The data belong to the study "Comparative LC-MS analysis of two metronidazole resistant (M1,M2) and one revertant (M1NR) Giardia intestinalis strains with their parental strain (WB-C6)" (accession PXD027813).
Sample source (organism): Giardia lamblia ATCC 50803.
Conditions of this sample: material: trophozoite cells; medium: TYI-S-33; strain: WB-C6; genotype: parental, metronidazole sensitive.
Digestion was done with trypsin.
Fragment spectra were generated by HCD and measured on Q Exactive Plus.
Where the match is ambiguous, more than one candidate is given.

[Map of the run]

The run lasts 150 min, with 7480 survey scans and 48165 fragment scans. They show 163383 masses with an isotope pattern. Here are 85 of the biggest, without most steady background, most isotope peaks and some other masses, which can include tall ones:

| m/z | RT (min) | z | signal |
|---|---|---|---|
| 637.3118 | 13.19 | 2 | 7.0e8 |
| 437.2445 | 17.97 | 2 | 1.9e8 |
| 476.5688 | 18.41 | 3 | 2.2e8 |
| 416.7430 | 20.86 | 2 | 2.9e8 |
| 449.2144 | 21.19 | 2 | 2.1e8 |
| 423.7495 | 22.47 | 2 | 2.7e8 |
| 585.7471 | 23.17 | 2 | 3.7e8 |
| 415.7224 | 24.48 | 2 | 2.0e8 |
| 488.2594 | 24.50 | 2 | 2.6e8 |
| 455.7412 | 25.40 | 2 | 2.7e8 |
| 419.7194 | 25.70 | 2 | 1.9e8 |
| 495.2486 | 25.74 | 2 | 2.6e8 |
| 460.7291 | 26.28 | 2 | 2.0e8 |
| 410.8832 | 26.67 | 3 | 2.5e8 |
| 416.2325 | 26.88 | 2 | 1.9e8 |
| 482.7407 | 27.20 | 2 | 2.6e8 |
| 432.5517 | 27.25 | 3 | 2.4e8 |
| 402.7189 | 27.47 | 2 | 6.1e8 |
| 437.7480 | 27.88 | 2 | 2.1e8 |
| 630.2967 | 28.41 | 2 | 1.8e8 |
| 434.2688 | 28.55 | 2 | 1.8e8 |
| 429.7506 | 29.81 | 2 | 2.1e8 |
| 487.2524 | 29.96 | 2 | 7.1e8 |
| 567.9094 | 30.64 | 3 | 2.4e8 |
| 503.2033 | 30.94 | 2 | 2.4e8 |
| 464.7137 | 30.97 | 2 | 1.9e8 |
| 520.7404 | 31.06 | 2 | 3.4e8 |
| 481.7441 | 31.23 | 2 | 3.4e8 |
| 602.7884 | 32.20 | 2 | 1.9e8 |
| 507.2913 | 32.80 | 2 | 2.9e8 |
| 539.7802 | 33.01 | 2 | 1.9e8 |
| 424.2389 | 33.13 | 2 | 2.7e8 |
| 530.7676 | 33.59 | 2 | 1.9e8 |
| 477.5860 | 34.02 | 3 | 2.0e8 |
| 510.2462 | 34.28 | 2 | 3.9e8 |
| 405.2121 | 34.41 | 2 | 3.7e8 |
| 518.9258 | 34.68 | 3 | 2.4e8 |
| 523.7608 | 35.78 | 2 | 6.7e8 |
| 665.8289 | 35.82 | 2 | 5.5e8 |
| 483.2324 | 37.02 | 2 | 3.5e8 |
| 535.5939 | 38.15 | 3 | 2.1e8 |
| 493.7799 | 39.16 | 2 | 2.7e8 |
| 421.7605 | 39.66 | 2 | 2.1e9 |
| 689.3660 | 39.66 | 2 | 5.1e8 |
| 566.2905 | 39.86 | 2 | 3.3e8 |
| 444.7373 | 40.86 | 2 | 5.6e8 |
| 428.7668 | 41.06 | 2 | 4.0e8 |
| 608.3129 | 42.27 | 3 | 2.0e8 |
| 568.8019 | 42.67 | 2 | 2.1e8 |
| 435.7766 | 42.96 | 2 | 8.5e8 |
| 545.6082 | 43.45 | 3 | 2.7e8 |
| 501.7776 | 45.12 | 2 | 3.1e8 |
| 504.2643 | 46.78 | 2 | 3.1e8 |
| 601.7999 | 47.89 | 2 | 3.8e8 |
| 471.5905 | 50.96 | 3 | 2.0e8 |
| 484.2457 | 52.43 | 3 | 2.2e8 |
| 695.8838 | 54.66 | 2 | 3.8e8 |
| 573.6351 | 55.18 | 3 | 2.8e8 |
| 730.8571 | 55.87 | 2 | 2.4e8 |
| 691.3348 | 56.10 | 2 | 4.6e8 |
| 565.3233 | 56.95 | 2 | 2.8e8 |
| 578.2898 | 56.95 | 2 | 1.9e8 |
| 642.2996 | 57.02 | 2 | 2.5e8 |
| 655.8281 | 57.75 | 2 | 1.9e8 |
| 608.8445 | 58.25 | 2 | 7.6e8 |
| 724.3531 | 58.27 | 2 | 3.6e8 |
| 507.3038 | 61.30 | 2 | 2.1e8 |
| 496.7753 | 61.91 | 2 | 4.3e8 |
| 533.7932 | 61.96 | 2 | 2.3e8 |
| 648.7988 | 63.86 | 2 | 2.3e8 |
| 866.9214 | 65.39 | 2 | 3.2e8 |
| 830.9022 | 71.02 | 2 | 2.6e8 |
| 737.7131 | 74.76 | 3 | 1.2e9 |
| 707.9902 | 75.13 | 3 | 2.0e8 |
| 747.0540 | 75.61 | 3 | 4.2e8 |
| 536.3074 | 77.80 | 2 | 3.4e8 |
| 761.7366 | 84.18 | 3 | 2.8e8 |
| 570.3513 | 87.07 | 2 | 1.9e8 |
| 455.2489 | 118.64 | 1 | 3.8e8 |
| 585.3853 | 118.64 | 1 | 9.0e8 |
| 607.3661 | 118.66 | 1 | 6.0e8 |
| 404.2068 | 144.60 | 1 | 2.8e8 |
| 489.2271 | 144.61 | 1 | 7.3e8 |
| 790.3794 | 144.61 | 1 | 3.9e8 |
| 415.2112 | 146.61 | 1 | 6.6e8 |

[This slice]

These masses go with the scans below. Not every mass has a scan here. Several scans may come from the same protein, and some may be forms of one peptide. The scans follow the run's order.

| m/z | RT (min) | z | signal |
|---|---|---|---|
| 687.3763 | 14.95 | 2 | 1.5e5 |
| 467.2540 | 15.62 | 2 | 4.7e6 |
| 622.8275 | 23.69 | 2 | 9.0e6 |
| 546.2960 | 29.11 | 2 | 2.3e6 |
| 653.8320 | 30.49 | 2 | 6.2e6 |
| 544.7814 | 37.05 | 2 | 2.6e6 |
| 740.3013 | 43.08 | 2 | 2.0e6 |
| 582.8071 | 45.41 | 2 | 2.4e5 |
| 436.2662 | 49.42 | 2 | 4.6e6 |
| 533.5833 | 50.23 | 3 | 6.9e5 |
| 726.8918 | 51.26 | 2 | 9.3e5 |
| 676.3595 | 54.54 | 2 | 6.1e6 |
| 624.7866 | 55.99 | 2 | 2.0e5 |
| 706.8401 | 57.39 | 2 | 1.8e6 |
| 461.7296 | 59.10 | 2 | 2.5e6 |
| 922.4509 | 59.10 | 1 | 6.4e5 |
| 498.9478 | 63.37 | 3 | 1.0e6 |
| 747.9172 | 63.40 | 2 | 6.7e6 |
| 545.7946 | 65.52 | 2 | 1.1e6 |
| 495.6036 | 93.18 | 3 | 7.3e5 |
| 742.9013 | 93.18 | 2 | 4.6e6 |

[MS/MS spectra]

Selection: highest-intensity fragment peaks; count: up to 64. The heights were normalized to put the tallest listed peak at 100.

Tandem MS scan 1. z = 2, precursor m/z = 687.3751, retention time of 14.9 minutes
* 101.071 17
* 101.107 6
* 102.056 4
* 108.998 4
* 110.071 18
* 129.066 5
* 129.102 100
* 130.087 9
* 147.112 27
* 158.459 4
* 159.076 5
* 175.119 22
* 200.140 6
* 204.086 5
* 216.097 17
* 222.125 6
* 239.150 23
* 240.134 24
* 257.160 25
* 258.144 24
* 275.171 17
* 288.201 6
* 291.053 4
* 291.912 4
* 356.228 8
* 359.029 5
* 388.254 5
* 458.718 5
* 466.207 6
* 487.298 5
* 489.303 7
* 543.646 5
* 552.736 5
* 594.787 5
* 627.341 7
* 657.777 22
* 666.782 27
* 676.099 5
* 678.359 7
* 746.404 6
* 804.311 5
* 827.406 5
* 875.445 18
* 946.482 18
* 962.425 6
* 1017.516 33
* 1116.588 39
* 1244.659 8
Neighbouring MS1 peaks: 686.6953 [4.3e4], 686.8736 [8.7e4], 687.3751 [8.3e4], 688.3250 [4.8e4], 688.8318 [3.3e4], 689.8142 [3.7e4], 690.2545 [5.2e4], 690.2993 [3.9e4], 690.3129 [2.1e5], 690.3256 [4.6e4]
Peak annotations:
mz,ion
147.112,y1 +K
275.171,y2 +Q
388.254,y3 +I
489.303,y4 +T
746.404,y6 +QE
875.445,y7 +E
946.482,y8 +A
1017.516,y9 +A
1116.588,y10 +V
257.160,b2 +KQ
356.228,b3 +V
627.341,b6 +AAE
129.102,y1-H2O
130.087,y1-NH3
258.144,y2-NH3
239.150,b2-H2O
240.134,b2-NH3
101.107,a1
678.359,precursor-NH3 2+
101.071,immonium Q
102.056,immonium E
Sequences that fit:
1) KQVAAEQETIQK as its M+1 isotope (99%)
Protein: Enkurin superfamily protein (GL50803_0016996, A0A644FAR5)

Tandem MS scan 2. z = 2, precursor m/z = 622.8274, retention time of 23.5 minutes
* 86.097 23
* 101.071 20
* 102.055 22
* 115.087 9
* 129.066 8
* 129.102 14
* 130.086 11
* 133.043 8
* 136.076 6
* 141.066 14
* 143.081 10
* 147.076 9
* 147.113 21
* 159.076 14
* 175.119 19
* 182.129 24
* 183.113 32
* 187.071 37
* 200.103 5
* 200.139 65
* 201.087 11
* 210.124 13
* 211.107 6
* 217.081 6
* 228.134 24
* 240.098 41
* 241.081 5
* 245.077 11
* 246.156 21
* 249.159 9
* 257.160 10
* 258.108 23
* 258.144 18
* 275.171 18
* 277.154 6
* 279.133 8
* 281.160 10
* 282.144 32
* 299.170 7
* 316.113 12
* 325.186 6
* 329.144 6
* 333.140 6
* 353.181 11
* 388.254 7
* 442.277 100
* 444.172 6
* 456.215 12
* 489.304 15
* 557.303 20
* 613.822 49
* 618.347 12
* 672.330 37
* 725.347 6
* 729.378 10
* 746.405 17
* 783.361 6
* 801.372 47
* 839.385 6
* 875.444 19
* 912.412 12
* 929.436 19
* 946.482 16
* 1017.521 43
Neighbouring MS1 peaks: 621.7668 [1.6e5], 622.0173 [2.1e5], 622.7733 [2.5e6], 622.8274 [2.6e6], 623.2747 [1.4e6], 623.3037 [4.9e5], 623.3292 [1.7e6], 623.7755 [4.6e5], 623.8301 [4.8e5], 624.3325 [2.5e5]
Peak annotations:
mz,ion
147.113,y1 +K
275.171,y2 +Q
388.254,y3 +I
489.304,y4 +T
618.347,y5 +E
746.405,y6 +Q
875.444,y7 +E
946.482,y8 +A
1017.521,y9 +A
228.134,b2 +QV
299.170,b3 +A
129.102,y1-H2O
130.086,y1-NH3
257.160,y2-H2O
258.144,y2-NH3
729.378,y6-NH3
210.124,b2-H2O
211.107,b2-NH3
281.160,b3-H2O
282.144,b3-NH3
353.181,b4-NH3
839.385,b8-H2O
101.071,a1
200.139,a2
613.822,precursor-H2O 2+
115.087,AA-CO internal
143.081,AA internal
201.087,AE internal
240.098,EQ-H2O internal
258.108,EQ internal
329.144,AEQ internal
86.097,immonium L/I
102.055,immonium E
Sequences that fit:
1) QVAAEQETIQK (99%)
Protein: Enkurin superfamily protein (GL50803_0016996, A0A644FAR5)

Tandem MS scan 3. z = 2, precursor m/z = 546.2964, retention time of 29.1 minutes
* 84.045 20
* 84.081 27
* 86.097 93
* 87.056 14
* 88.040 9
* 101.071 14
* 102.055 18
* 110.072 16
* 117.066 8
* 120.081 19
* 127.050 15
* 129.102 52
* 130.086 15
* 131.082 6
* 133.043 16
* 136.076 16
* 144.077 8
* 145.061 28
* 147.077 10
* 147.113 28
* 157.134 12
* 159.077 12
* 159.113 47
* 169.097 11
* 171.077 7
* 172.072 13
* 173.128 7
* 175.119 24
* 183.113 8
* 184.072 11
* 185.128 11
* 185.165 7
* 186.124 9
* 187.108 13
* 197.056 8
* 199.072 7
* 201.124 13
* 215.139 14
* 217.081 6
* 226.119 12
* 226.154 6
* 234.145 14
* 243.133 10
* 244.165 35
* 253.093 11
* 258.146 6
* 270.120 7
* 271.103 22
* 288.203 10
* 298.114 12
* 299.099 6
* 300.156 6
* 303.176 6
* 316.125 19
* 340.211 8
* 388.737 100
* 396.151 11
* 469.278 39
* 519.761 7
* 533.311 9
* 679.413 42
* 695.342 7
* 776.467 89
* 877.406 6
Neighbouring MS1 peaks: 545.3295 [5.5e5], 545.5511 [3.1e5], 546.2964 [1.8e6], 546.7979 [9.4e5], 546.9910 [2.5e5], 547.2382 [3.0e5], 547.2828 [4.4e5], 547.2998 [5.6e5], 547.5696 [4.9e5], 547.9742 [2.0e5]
Peak annotations:
mz,ion
147.113,y1 +K
244.165,y2 +P
469.278,y4 +PQ
679.413,y6 +PL
340.211,y6 2+
776.467,y7 +P
388.737,y7 2+
145.061,b2 +GS
316.125,b4 +GN
129.102,y1-H2O
130.086,y1-NH3
226.154,y2-H2O
127.050,b2-H2O
184.072,b3-H2O
298.114,b4-H2O
299.099,b4-NH3
396.151,b5-NH3
117.066,a2
144.077,GN-CO internal
172.072,GN internal
226.119,PQ internal
533.311,PPLPQ internal
84.045,immonium Q-NH3
84.081,immonium K-NH3
86.097,immonium L/I
87.056,immonium N
101.071,immonium Q
Sequences that fit:
1) GSGNPPLPQPK (99%)
Protein: Enkurin superfamily protein (GL50803_0016996, A0A644FAR5)

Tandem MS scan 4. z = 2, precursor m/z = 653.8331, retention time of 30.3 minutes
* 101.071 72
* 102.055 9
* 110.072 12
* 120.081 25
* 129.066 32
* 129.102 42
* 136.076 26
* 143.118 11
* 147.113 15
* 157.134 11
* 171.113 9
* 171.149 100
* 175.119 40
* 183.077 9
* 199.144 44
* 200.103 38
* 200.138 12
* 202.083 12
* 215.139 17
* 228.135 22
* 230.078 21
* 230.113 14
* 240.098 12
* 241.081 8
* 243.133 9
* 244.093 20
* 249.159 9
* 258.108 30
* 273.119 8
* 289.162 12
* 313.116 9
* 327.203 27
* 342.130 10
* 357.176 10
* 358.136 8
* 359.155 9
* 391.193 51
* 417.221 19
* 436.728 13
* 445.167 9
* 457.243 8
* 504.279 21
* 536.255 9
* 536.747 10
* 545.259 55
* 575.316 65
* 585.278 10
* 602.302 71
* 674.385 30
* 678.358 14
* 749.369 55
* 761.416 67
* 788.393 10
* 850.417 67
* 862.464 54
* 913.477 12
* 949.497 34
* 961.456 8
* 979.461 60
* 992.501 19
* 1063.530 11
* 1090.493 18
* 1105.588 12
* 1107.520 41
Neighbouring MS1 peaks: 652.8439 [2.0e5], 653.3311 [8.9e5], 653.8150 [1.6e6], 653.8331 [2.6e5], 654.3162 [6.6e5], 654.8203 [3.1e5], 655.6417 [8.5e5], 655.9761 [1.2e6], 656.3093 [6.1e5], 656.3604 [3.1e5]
Peak annotations:
mz,ion
175.119,y1 +R
289.162,y2 +N
417.221,y3 +Q
602.302,y5 +GQ
749.369,y6 +F
850.417,y7 +T
979.461,y8 +E
1107.520,y9 +Q
199.144,b2 +VV
327.203,b3 +Q
585.278,y5-NH3
961.456,y8-H2O
1090.493,y9-NH3
545.259,y9-H2O 2+
171.149,a2
200.138,VQ-CO internal
228.135,VQ internal
230.113,QE-CO internal
240.098,QE-H2O internal
258.108,QE internal
357.176,VQE internal
359.155,QET internal
101.071,immonium Q
102.055,immonium E
120.081,immonium F
Sequences that fit:
1) VVQETFGQQNR as its M+1 isotope (99%)
Protein: Enkurin superfamily protein (GL50803_0016996, A0A644FAR5)

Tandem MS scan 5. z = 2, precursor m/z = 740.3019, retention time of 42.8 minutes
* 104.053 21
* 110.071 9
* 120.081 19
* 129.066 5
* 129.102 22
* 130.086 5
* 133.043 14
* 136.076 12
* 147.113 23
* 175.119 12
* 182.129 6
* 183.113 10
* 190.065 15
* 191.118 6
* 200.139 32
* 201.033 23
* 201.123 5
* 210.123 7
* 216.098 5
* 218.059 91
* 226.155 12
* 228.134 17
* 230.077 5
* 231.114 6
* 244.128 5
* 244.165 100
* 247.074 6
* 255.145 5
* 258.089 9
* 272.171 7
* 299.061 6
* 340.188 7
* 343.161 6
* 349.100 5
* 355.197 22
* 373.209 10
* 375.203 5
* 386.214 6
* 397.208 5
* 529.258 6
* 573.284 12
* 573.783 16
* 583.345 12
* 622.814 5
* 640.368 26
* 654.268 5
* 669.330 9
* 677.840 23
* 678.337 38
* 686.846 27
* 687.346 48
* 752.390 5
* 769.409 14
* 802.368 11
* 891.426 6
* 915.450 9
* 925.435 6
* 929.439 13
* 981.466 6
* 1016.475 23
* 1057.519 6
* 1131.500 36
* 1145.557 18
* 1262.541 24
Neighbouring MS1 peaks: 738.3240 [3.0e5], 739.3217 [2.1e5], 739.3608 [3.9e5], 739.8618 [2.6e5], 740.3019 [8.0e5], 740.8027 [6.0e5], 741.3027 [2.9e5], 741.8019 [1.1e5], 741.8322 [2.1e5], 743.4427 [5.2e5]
Peak annotations:
mz,ion
147.113,y1 +K
244.165,y2 +P
373.209,y3 +E
583.345,y5 +PL
640.368,y6 +G
769.409,y7 +E
929.439,y8 +C(cam)
1016.475,y9 +S
1131.500,y10 +D
1262.541,y11 +M
218.059,b2 +GC(cam)
349.100,b3 +M
129.102,y1-H2O
130.086,y1-NH3
226.155,y2-H2O
355.197,y3-H2O
190.065,a2
247.074,MD internal
340.188,PLE internal
397.208,EGPL internal
104.053,immonium M
133.043,immonium C(cam)
Sequences that fit:
1) GC(cam)MDSC(cam)EGPLEPK (99%)
Protein: Enkurin superfamily protein (GL50803_0016996, A0A644FAR5)

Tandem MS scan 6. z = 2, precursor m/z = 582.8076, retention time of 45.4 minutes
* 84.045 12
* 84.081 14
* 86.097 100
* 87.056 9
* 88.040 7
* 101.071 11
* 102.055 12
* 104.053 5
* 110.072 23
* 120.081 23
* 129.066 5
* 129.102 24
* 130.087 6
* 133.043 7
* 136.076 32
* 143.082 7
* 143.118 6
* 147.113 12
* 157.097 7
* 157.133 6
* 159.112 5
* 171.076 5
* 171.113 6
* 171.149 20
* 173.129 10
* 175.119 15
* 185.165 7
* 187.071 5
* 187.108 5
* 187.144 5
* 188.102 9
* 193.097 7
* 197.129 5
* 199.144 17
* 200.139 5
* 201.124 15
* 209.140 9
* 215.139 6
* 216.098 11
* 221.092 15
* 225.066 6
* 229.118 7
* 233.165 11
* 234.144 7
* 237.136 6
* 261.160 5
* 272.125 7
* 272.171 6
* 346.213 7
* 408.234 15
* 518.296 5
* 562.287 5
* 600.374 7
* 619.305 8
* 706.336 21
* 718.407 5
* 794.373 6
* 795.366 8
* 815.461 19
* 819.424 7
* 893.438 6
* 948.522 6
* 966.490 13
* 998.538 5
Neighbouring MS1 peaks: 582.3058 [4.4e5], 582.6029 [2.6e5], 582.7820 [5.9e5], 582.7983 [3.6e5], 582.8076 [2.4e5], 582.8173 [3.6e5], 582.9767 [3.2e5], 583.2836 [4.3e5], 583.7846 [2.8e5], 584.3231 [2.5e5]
Peak annotations:
mz,ion
147.113,y1 +K
234.144,y2 +S
600.374,y6
948.522,y9 +SNF
216.098,b2 +NT
129.102,y1-H2O
130.087,y1-NH3
87.056,a1
188.102,a2
84.081,immonium K-NH3
86.097,immonium L/I
120.081,immonium F
Sequences that fit:
1) NTSNFGPVLSK as its M+1 isotope (60%)
Protein: Kinesin-9 (GL50803_006404, A8BQA5), if the peptide is right

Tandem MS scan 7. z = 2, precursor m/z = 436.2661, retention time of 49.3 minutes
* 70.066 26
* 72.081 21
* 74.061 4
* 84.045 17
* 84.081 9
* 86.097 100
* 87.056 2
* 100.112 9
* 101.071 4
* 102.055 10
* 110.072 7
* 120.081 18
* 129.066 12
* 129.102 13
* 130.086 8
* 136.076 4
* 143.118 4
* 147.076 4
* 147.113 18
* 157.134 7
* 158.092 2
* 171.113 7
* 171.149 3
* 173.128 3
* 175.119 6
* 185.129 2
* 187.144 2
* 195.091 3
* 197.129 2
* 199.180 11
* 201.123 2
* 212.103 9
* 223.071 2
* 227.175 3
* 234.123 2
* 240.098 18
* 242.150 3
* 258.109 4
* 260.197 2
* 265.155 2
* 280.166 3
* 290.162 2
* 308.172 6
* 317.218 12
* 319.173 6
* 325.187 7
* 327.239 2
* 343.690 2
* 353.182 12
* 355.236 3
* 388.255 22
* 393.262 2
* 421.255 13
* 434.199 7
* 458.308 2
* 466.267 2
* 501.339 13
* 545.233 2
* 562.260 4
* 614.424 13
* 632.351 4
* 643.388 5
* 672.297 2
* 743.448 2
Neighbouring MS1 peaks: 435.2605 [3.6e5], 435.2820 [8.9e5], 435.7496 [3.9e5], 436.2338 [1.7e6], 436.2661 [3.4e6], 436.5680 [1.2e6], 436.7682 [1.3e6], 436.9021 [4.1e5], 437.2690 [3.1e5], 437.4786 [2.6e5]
Peak annotations:
mz,ion
147.113,y1 +K
260.197,y2 +I
317.218,y3 +G
388.255,y4 +A
501.339,y5 +L
614.424,y6 +L
258.109,b2 +EQ
129.102,y1-H2O
130.086,y1-NH3
240.098,b2-H2O
353.182,b3-H2O
466.267,b4-H2O
102.055,a1
129.066,AG internal
143.118,GI-CO internal
157.134,LA-CO internal
171.113,GI internal
185.129,LA internal
199.180,LL-CO internal
227.175,LL internal
242.150,QL internal
355.236,QLL internal
84.045,immonium E-H2O
84.081,immonium K-NH3
86.097,immonium L/I
101.071,immonium Q
Sequences that fit:
1) EQLLAGIK (99%)
Protein: Enkurin superfamily protein (GL50803_0016996, A0A644FAR5)

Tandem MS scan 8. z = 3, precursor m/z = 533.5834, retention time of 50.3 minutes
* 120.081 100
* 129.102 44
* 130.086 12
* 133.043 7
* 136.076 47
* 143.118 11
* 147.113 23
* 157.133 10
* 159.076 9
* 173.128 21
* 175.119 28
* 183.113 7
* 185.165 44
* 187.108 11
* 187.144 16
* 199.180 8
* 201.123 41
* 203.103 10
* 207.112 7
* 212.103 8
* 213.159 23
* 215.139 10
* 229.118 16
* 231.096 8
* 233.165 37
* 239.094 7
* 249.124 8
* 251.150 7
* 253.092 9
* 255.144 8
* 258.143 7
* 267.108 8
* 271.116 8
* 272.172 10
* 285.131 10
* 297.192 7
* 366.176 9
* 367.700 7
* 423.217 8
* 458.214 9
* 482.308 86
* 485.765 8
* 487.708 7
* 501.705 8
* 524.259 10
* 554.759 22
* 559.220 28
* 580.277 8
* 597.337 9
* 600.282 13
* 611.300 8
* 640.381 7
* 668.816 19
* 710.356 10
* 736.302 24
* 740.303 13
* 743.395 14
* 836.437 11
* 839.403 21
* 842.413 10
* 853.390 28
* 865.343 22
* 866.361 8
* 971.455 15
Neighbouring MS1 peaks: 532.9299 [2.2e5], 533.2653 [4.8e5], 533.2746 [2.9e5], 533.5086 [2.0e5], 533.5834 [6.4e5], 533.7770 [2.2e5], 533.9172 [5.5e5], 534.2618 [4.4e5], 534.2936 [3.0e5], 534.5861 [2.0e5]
Peak annotations:
mz,ion
175.119,y1 +R
272.172,y2 +P
482.308,y4 +PL
597.337,y5 +D
367.700,y6 2+ +H
458.214,b3 +RWD
736.302,b5 +YD
865.343,b6 +E
501.705,b7 2+ +H
559.220,b8 2+ +D
255.144,y2-NH3
423.217,y7-H2O 2+
136.076,immonium Y
Sequences that fit:
1) RWDYDEHDPLPR (99%)
Protein: Enkurin superfamily protein (GL50803_0016996, A0A644FAR5)

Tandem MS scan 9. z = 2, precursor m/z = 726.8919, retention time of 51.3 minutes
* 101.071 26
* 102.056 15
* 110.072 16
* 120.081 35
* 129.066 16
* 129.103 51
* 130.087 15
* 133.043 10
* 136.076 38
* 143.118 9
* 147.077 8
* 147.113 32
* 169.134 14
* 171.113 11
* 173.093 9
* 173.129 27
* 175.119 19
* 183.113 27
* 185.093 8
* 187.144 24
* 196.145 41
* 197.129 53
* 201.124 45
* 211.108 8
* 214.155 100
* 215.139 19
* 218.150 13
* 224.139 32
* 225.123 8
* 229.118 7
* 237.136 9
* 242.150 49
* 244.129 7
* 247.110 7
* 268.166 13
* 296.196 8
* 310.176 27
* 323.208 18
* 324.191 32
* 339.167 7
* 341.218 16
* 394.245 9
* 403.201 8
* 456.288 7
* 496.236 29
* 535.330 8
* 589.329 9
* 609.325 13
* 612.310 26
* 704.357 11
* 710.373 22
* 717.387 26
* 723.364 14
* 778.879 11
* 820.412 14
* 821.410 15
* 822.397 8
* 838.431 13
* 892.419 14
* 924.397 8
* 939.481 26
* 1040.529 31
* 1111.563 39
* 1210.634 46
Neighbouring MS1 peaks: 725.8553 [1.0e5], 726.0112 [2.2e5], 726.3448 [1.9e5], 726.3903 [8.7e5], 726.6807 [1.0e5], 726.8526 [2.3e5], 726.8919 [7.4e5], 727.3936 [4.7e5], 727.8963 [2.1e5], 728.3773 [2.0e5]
Peak annotations:
mz,ion
147.113,y1 +K
310.176,y2 +Y
496.236,y4 +GE
609.325,y5 +I
710.373,y6 +T
838.431,y7 +Q
939.481,y8 +T
1040.529,y9 +T
1111.563,y10 +A
1210.634,y11 +V
242.150,b2 +QI
341.218,b3 +V
129.103,y1-H2O
130.087,y1-NH3
821.410,y7-NH3
224.139,b2-H2O
225.123,b2-NH3
323.208,b3-H2O
324.191,b3-NH3
394.245,b4-H2O
101.071,a1
214.155,a2
717.387,precursor-H2O 2+
143.118,VA-CO internal
171.113,VA internal
173.093,AT internal
187.144,TI-CO internal
197.129,TI-H2O internal
215.139,TI internal
102.056,immonium E
136.076,immonium Y
Sequences that fit:
1) QIVATTQTIGEYK as its M+1 isotope (99%)
Protein: Molybdopterin biosynthesis MoeB protein (GL50803_0011436, A8BBZ9)

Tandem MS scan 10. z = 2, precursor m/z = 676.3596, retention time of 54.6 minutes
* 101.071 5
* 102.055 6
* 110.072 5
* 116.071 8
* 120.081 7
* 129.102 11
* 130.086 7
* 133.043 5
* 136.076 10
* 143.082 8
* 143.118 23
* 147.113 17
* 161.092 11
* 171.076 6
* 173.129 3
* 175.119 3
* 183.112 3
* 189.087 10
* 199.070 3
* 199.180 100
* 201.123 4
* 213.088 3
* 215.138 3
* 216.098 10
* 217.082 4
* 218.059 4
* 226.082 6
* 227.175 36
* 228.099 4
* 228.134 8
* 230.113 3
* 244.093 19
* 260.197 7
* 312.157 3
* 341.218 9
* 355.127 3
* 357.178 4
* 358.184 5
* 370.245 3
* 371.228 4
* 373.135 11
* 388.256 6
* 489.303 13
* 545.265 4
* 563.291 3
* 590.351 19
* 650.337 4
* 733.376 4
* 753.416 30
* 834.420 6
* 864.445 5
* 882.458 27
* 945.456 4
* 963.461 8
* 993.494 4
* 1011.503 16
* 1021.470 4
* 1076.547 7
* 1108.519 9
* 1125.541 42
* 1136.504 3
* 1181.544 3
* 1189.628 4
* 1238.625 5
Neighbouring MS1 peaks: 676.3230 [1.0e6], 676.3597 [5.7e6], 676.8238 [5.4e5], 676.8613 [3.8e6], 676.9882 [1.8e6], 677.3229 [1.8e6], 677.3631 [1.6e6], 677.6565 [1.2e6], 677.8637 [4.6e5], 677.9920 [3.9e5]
Peak annotations:
mz,ion
147.113,y1 +K
260.197,y2 +L
388.256,y3 +Q
489.303,y4 +T
590.351,y5 +T
753.416,y6 +Y
882.458,y7 +E
1011.503,y8 +E
1125.541,y9 +N
1238.625,y10 +L
227.175,b2 +LL
341.218,b3 +N
129.102,y1-H2O
130.086,y1-NH3
370.245,y3-H2O
371.228,y3-NH3
864.445,y7-H2O
993.494,y8-H2O
1108.519,y9-NH3
199.180,a2
216.098,NE-CO internal
226.082,NE-H2O internal
228.134,LN internal
230.113,TQ internal
244.093,NE internal
355.127,NEE-H2O internal
357.178,LNE internal
373.135,NEE internal
101.071,immonium Q
102.055,immonium E
136.076,immonium Y
Sequences that fit:
1) LLNEEYTTQLK (99%)
Protein: Enkurin superfamily protein (GL50803_0016996, A0A644FAR5)

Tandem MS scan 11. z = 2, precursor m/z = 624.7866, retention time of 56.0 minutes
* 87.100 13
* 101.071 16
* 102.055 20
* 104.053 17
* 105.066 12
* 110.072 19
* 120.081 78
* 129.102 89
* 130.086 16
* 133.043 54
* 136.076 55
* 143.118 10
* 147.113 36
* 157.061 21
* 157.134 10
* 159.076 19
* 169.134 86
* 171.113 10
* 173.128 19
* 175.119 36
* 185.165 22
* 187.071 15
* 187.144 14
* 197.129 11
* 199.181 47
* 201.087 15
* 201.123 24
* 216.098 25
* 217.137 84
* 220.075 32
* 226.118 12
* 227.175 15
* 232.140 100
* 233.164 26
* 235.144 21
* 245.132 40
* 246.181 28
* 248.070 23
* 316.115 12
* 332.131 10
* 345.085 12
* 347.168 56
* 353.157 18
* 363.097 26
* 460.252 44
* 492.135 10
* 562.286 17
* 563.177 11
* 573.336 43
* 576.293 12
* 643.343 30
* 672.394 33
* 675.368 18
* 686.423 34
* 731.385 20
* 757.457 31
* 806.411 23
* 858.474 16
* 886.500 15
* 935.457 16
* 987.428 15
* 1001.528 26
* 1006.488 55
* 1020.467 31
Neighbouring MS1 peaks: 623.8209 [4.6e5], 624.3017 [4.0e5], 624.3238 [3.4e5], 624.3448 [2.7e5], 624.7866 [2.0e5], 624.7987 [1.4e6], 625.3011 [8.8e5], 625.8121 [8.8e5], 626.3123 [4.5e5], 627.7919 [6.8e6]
Peak annotations:
mz,ion
175.119,y1 +R
232.140,y2 +G
347.168,y3 +D
460.252,y4 +I
101.071,a1
102.055,immonium E
104.053,immonium M
Sequences that fit:
1) QVMDEWIDGR (50%)
Protein: Kinesin-9 (GL50803_006404, A8BQA5), if the peptide is right

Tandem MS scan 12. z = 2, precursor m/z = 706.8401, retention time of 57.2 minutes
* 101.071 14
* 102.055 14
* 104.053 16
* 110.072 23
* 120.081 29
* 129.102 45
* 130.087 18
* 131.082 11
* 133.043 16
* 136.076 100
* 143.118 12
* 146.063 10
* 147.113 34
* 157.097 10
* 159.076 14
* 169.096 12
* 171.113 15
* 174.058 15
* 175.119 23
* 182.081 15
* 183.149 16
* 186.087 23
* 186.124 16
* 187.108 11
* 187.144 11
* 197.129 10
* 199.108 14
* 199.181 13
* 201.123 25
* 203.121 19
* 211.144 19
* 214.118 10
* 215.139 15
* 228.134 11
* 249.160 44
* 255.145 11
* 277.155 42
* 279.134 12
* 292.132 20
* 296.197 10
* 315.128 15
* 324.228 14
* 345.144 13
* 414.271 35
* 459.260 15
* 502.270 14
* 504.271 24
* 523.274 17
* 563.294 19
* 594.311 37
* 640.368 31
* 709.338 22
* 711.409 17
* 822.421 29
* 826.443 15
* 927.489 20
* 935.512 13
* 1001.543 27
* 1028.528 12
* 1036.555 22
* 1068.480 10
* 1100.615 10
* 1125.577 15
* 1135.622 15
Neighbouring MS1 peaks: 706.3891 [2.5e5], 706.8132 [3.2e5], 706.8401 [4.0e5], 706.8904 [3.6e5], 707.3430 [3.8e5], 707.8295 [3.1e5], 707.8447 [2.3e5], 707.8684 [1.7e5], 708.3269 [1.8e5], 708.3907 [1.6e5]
Peak annotations:
mz,ion
147.113,y1 +K
414.271,y4 +PAV
640.368,y6 +PE
711.409,y7 +A
927.489,y9 +TD
1028.528,y10 +T
1125.577,y11 +P
563.294,y11 2+
174.058,b1 +(ac)-M
129.102,y1-H2O
130.087,y1-NH3
146.063,a1
102.055,immonium E
104.053,immonium M
Sequences that fit:
1) (ac)-MNPTTDAPEPAVK (99%)
Protein: Molybdopterin biosynthesis MoeB protein (GL50803_0011436, A8BBZ9)

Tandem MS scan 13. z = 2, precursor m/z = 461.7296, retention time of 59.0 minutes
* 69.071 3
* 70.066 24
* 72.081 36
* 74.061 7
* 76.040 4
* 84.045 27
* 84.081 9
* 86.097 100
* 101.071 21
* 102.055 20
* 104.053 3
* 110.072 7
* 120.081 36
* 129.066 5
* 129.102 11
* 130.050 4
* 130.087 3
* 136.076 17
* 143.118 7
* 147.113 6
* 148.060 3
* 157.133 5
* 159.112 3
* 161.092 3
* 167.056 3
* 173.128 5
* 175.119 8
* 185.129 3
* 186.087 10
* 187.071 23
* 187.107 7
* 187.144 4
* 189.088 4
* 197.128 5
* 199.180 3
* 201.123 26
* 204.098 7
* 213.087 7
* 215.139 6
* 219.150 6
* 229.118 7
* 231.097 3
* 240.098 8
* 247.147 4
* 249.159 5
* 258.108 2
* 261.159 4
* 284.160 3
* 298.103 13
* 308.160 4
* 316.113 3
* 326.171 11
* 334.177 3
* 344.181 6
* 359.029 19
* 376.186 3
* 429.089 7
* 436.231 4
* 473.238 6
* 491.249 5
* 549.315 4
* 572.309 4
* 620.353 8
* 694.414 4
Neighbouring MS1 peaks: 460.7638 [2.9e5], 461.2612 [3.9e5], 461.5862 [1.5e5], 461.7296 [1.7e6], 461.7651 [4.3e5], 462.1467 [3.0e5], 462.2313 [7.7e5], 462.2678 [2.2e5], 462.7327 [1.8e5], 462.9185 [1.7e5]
Peak annotations:
mz,ion
76.040,y1 +G
204.098,y2 +Q
231.097,b2 +ET
344.181,b3 +I
491.249,b4 +F
186.087,y2-H2O
187.071,y2-NH3
316.113,y3-NH3
213.087,b2-H2O
326.171,b3-H2O
473.238,b4-H2O
572.309,b5-H2O
102.055,a1
187.144,TI-CO internal
197.128,TI-H2O internal
201.123,VE-CO internal
215.139,TI internal
229.118,VE internal
240.098,EQ-H2O internal
258.108,EQ internal
261.159,IF internal
376.186,FVE internal
72.081,immonium V
74.061,immonium T
84.045,immonium E-H2O
86.097,immonium L/I
101.071,immonium Q
120.081,immonium F
Sequences that fit:
1) ETIFVEQG (98%)
Protein: Enkurin superfamily protein (GL50803_0016996, A0A644FAR5)

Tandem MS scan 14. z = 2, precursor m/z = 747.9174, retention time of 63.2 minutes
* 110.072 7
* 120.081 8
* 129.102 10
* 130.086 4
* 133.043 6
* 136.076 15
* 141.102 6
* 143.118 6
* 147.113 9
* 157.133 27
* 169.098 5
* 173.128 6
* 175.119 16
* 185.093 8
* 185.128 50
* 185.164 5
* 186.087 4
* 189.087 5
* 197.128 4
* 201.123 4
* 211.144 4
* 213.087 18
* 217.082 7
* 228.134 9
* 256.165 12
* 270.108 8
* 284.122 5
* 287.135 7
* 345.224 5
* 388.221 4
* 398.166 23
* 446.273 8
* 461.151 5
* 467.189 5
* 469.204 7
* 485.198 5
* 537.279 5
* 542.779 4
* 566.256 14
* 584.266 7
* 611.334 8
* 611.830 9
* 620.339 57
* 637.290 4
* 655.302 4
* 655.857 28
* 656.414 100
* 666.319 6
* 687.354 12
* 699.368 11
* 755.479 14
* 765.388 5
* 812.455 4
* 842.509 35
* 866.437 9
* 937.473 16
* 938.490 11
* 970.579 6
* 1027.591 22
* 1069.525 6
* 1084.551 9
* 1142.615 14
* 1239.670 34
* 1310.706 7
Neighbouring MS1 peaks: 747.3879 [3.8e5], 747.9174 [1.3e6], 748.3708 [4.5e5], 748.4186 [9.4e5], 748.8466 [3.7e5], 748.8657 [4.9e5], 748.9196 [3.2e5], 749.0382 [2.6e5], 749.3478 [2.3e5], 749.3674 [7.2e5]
Peak annotations:
mz,ion
175.119,y1 +R
345.224,y3 +GL
446.273,y4 +T
656.414,y6 +PI
755.479,y7 +V
842.509,y8 +S
1027.591,y10 +GQ
1142.615,y11 +D
1239.670,y12 +P
620.339,y12 2+
1310.706,y13 +A
655.857,y13 2+
185.128,b2 +AI
256.165,b3 +A
611.334,y12-H2O 2+
611.830,y12-NH3 2+
157.133,a2
141.102,AP-CO internal
169.098,AP internal
185.093,PD-CO internal
186.087,GQ internal
197.128,VP internal
211.144,PI internal
213.087,PD internal
270.108,PDG internal
284.122,APD internal
398.166,PDGQ internal
485.198,PDGQS internal
584.266,PDGQSV internal
Sequences that fit:
1) AIAPDGQSVPITGLR (99%)
Protein: Enkurin superfamily protein (GL50803_0016996, A0A644FAR5)

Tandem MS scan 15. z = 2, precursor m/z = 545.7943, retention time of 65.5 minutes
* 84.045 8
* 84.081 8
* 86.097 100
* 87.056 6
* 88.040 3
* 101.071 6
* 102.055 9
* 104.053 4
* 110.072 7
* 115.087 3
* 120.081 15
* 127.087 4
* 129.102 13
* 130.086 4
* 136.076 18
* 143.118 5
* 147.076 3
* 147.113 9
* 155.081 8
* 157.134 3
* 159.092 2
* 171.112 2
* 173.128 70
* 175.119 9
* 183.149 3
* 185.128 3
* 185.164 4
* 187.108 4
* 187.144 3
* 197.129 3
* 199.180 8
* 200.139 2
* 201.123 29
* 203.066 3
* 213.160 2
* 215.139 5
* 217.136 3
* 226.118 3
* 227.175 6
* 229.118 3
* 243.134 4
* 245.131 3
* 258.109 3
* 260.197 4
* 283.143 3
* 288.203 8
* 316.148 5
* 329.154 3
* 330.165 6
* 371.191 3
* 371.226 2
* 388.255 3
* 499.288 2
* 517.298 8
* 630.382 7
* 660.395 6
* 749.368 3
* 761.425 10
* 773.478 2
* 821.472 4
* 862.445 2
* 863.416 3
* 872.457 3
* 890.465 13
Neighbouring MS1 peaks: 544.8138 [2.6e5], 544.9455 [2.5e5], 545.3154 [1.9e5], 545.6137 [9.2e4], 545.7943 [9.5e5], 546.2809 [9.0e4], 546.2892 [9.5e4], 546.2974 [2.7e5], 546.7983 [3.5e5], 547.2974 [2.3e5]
Peak annotations:
mz,ion
147.113,y1 +K
260.197,y2 +L
388.255,y3 +Q
517.298,y4 +E
630.382,y5 +I
761.425,y6 +M
890.465,y7 +E
201.123,b2 +SL
330.165,b3 +E
129.102,y1-H2O
130.086,y1-NH3
371.226,y3-NH3
499.288,y4-H2O
872.457,y7-H2O
173.128,a2
215.139,LE-CO internal
217.136,MI-CO internal
243.134,LE internal
245.131,MI internal
258.109,EQ internal
371.191,IEQ internal
84.045,immonium E-H2O
84.081,immonium K-NH3
86.097,immonium L/I
101.071,immonium Q
102.055,immonium E
104.053,immonium M
Sequences that fit:
1) SLEMIEQLK (99%)
Protein: Kinesin-9 (GL50803_006404, A8BQA5)

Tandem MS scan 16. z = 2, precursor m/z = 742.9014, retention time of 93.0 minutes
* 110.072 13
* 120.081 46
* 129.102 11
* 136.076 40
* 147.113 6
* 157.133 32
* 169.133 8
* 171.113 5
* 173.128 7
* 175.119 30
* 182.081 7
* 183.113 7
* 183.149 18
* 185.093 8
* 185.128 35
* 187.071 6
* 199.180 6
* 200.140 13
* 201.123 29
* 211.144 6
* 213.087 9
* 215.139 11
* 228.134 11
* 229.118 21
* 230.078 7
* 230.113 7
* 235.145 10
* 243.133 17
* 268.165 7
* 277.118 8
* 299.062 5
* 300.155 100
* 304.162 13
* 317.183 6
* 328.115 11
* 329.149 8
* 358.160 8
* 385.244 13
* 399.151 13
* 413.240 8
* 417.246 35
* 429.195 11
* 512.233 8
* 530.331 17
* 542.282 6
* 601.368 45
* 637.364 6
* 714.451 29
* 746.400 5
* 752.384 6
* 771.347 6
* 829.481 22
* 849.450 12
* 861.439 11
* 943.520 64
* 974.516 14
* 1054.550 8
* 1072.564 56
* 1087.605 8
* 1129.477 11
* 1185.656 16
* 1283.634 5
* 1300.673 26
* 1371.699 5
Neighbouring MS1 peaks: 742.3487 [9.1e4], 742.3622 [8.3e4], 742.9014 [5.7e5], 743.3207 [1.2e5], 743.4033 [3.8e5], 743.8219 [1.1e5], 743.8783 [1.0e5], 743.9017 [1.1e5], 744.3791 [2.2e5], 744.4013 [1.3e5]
Peak annotations:
mz,ion
175.119,y1 +R
304.162,y2 +E
417.246,y3 +L
530.331,y4 +I
601.368,y5 +A
714.451,y6 +I
829.481,y7 +D
943.520,y8 +N
1072.564,y9 +E
1185.656,y10 +L
1300.673,y11 +D
185.128,b2 +LA
300.155,b3 +D
413.240,b4 +L
542.282,b5 +E
771.347,b7 +ND
1054.550,y9-H2O
157.133,a2
385.244,a4
187.071,AD internal
201.123,DL-CO internal
215.139,LE-CO internal
229.118,DL internal
230.078,ND internal
243.133,LE internal
358.160,DLE internal
429.195,ADLE internal
Sequences that fit:
1) LADLENDIAILER (99%)
Protein: Enkurin superfamily protein (GL50803_0016996, A0A644FAR5)

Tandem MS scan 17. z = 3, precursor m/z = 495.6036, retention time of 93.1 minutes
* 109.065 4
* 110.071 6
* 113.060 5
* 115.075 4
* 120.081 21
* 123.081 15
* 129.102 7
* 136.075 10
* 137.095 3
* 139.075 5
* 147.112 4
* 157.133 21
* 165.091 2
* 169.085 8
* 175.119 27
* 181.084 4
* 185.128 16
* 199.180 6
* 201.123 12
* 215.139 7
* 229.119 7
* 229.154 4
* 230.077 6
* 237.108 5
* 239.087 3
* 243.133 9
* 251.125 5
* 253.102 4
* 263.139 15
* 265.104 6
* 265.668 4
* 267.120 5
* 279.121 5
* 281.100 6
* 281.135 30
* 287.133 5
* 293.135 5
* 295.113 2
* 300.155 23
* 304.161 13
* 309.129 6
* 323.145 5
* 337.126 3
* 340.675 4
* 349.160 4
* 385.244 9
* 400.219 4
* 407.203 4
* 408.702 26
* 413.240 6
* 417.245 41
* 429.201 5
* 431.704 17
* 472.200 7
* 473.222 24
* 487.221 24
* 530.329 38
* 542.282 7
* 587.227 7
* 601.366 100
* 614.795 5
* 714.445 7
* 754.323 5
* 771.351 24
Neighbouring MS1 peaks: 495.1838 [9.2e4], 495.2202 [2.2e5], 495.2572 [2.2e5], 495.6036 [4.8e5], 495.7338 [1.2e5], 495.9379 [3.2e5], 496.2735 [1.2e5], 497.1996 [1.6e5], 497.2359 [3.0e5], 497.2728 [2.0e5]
The same neutral mass as scan 16, at another charge and at about the same time. Shared peaks include scan 16's b5, b7, y1, y2, y3, y4, y5 and y6.
Peak annotations:
mz,ion
175.119,y1 +R
304.161,y2 +E
417.245,y3 +L
530.329,y4 +I
265.668,y4 2+
601.366,y5 +A
714.445,y6 +I
185.128,b2 +LA
300.155,b3 +D
413.240,b4 +L
542.282,b5 +E
771.351,b7 +ND
287.133,y2-NH3
400.219,y3-NH3
754.323,b7-NH3
157.133,a2
385.244,a4
201.123,DL-CO internal
215.139,LE-CO internal
229.119,DL internal
230.077,ND internal
243.133,LE internal
429.201,ADLE internal
472.200,DLEN internal
Sequences that fit:
1) LADLENDIAILER (99%)
Protein: Enkurin superfamily protein (GL50803_0016996, A0A644FAR5)

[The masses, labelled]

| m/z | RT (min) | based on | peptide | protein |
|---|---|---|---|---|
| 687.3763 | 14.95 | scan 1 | KQVAAEQETIQK as its M+1 isotope | Enkurin superfamily protein (A0A644FAR5) |
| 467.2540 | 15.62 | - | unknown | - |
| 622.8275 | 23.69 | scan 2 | QVAAEQETIQK | Enkurin superfamily protein (A0A644FAR5) |
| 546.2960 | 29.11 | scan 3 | GSGNPPLPQPK | Enkurin superfamily protein (A0A644FAR5) |
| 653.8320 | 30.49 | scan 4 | VVQETFGQQNR as its M+1 isotope | Enkurin superfamily protein (A0A644FAR5) |
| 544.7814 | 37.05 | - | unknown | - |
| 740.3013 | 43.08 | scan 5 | GC(cam)MDSC(cam)EGPLEPK | Enkurin superfamily protein (A0A644FAR5) |
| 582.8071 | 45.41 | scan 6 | NTSNFGPVLSK as its M+1 isotope (uncertain) | Kinesin-9 (A8BQA5), if the peptide is right |
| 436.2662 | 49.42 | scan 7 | EQLLAGIK | Enkurin superfamily protein (A0A644FAR5) |
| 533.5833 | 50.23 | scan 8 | RWDYDEHDPLPR | Enkurin superfamily protein (A0A644FAR5) |
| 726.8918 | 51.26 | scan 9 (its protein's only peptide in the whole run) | QIVATTQTIGEYK as its M+1 isotope | Molybdopterin biosynthesis MoeB protein (A8BBZ9) (rests on one peptide) |
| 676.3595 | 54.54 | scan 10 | LLNEEYTTQLK | Enkurin superfamily protein (A0A644FAR5) |
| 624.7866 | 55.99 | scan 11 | QVMDEWIDGR (uncertain) | Kinesin-9 (A8BQA5), if the peptide is right |
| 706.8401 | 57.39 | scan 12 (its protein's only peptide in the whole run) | (ac)-MNPTTDAPEPAVK | Molybdopterin biosynthesis MoeB protein (A8BBZ9) (rests on one peptide) |
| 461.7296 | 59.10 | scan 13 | ETIFVEQG | Enkurin superfamily protein (A0A644FAR5) |
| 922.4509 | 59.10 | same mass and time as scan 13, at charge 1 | ETIFVEQG | Enkurin superfamily protein (A0A644FAR5) |
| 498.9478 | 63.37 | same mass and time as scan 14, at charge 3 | AIAPDGQSVPITGLR | Enkurin superfamily protein (A0A644FAR5) |
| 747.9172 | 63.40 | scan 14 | AIAPDGQSVPITGLR | Enkurin superfamily protein (A0A644FAR5) |
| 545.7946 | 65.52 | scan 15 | SLEMIEQLK | Kinesin-9 (A8BQA5) |
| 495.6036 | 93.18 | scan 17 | LADLENDIAILER | Enkurin superfamily protein (A0A644FAR5) |
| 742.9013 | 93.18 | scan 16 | LADLENDIAILER | Enkurin superfamily protein (A0A644FAR5) |

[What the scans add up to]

- Scans 1, 2, 3, 4, 5, 7, 8, 10, 13, 14, 16 and 17: 11 peptides of Enkurin superfamily protein (GL50803_0016996, A0A644FAR5). These scans cover residues 72-94, 181-193, 204-218, 264-275, 297-304, 309-330 and 338-358 of its 358 residues.
- Scans 9 and 12: 2 peptides of Molybdopterin biosynthesis MoeB protein (GL50803_0011436, A8BBZ9). These scans cover residues 1-13 and 87-99 of its 264 residues.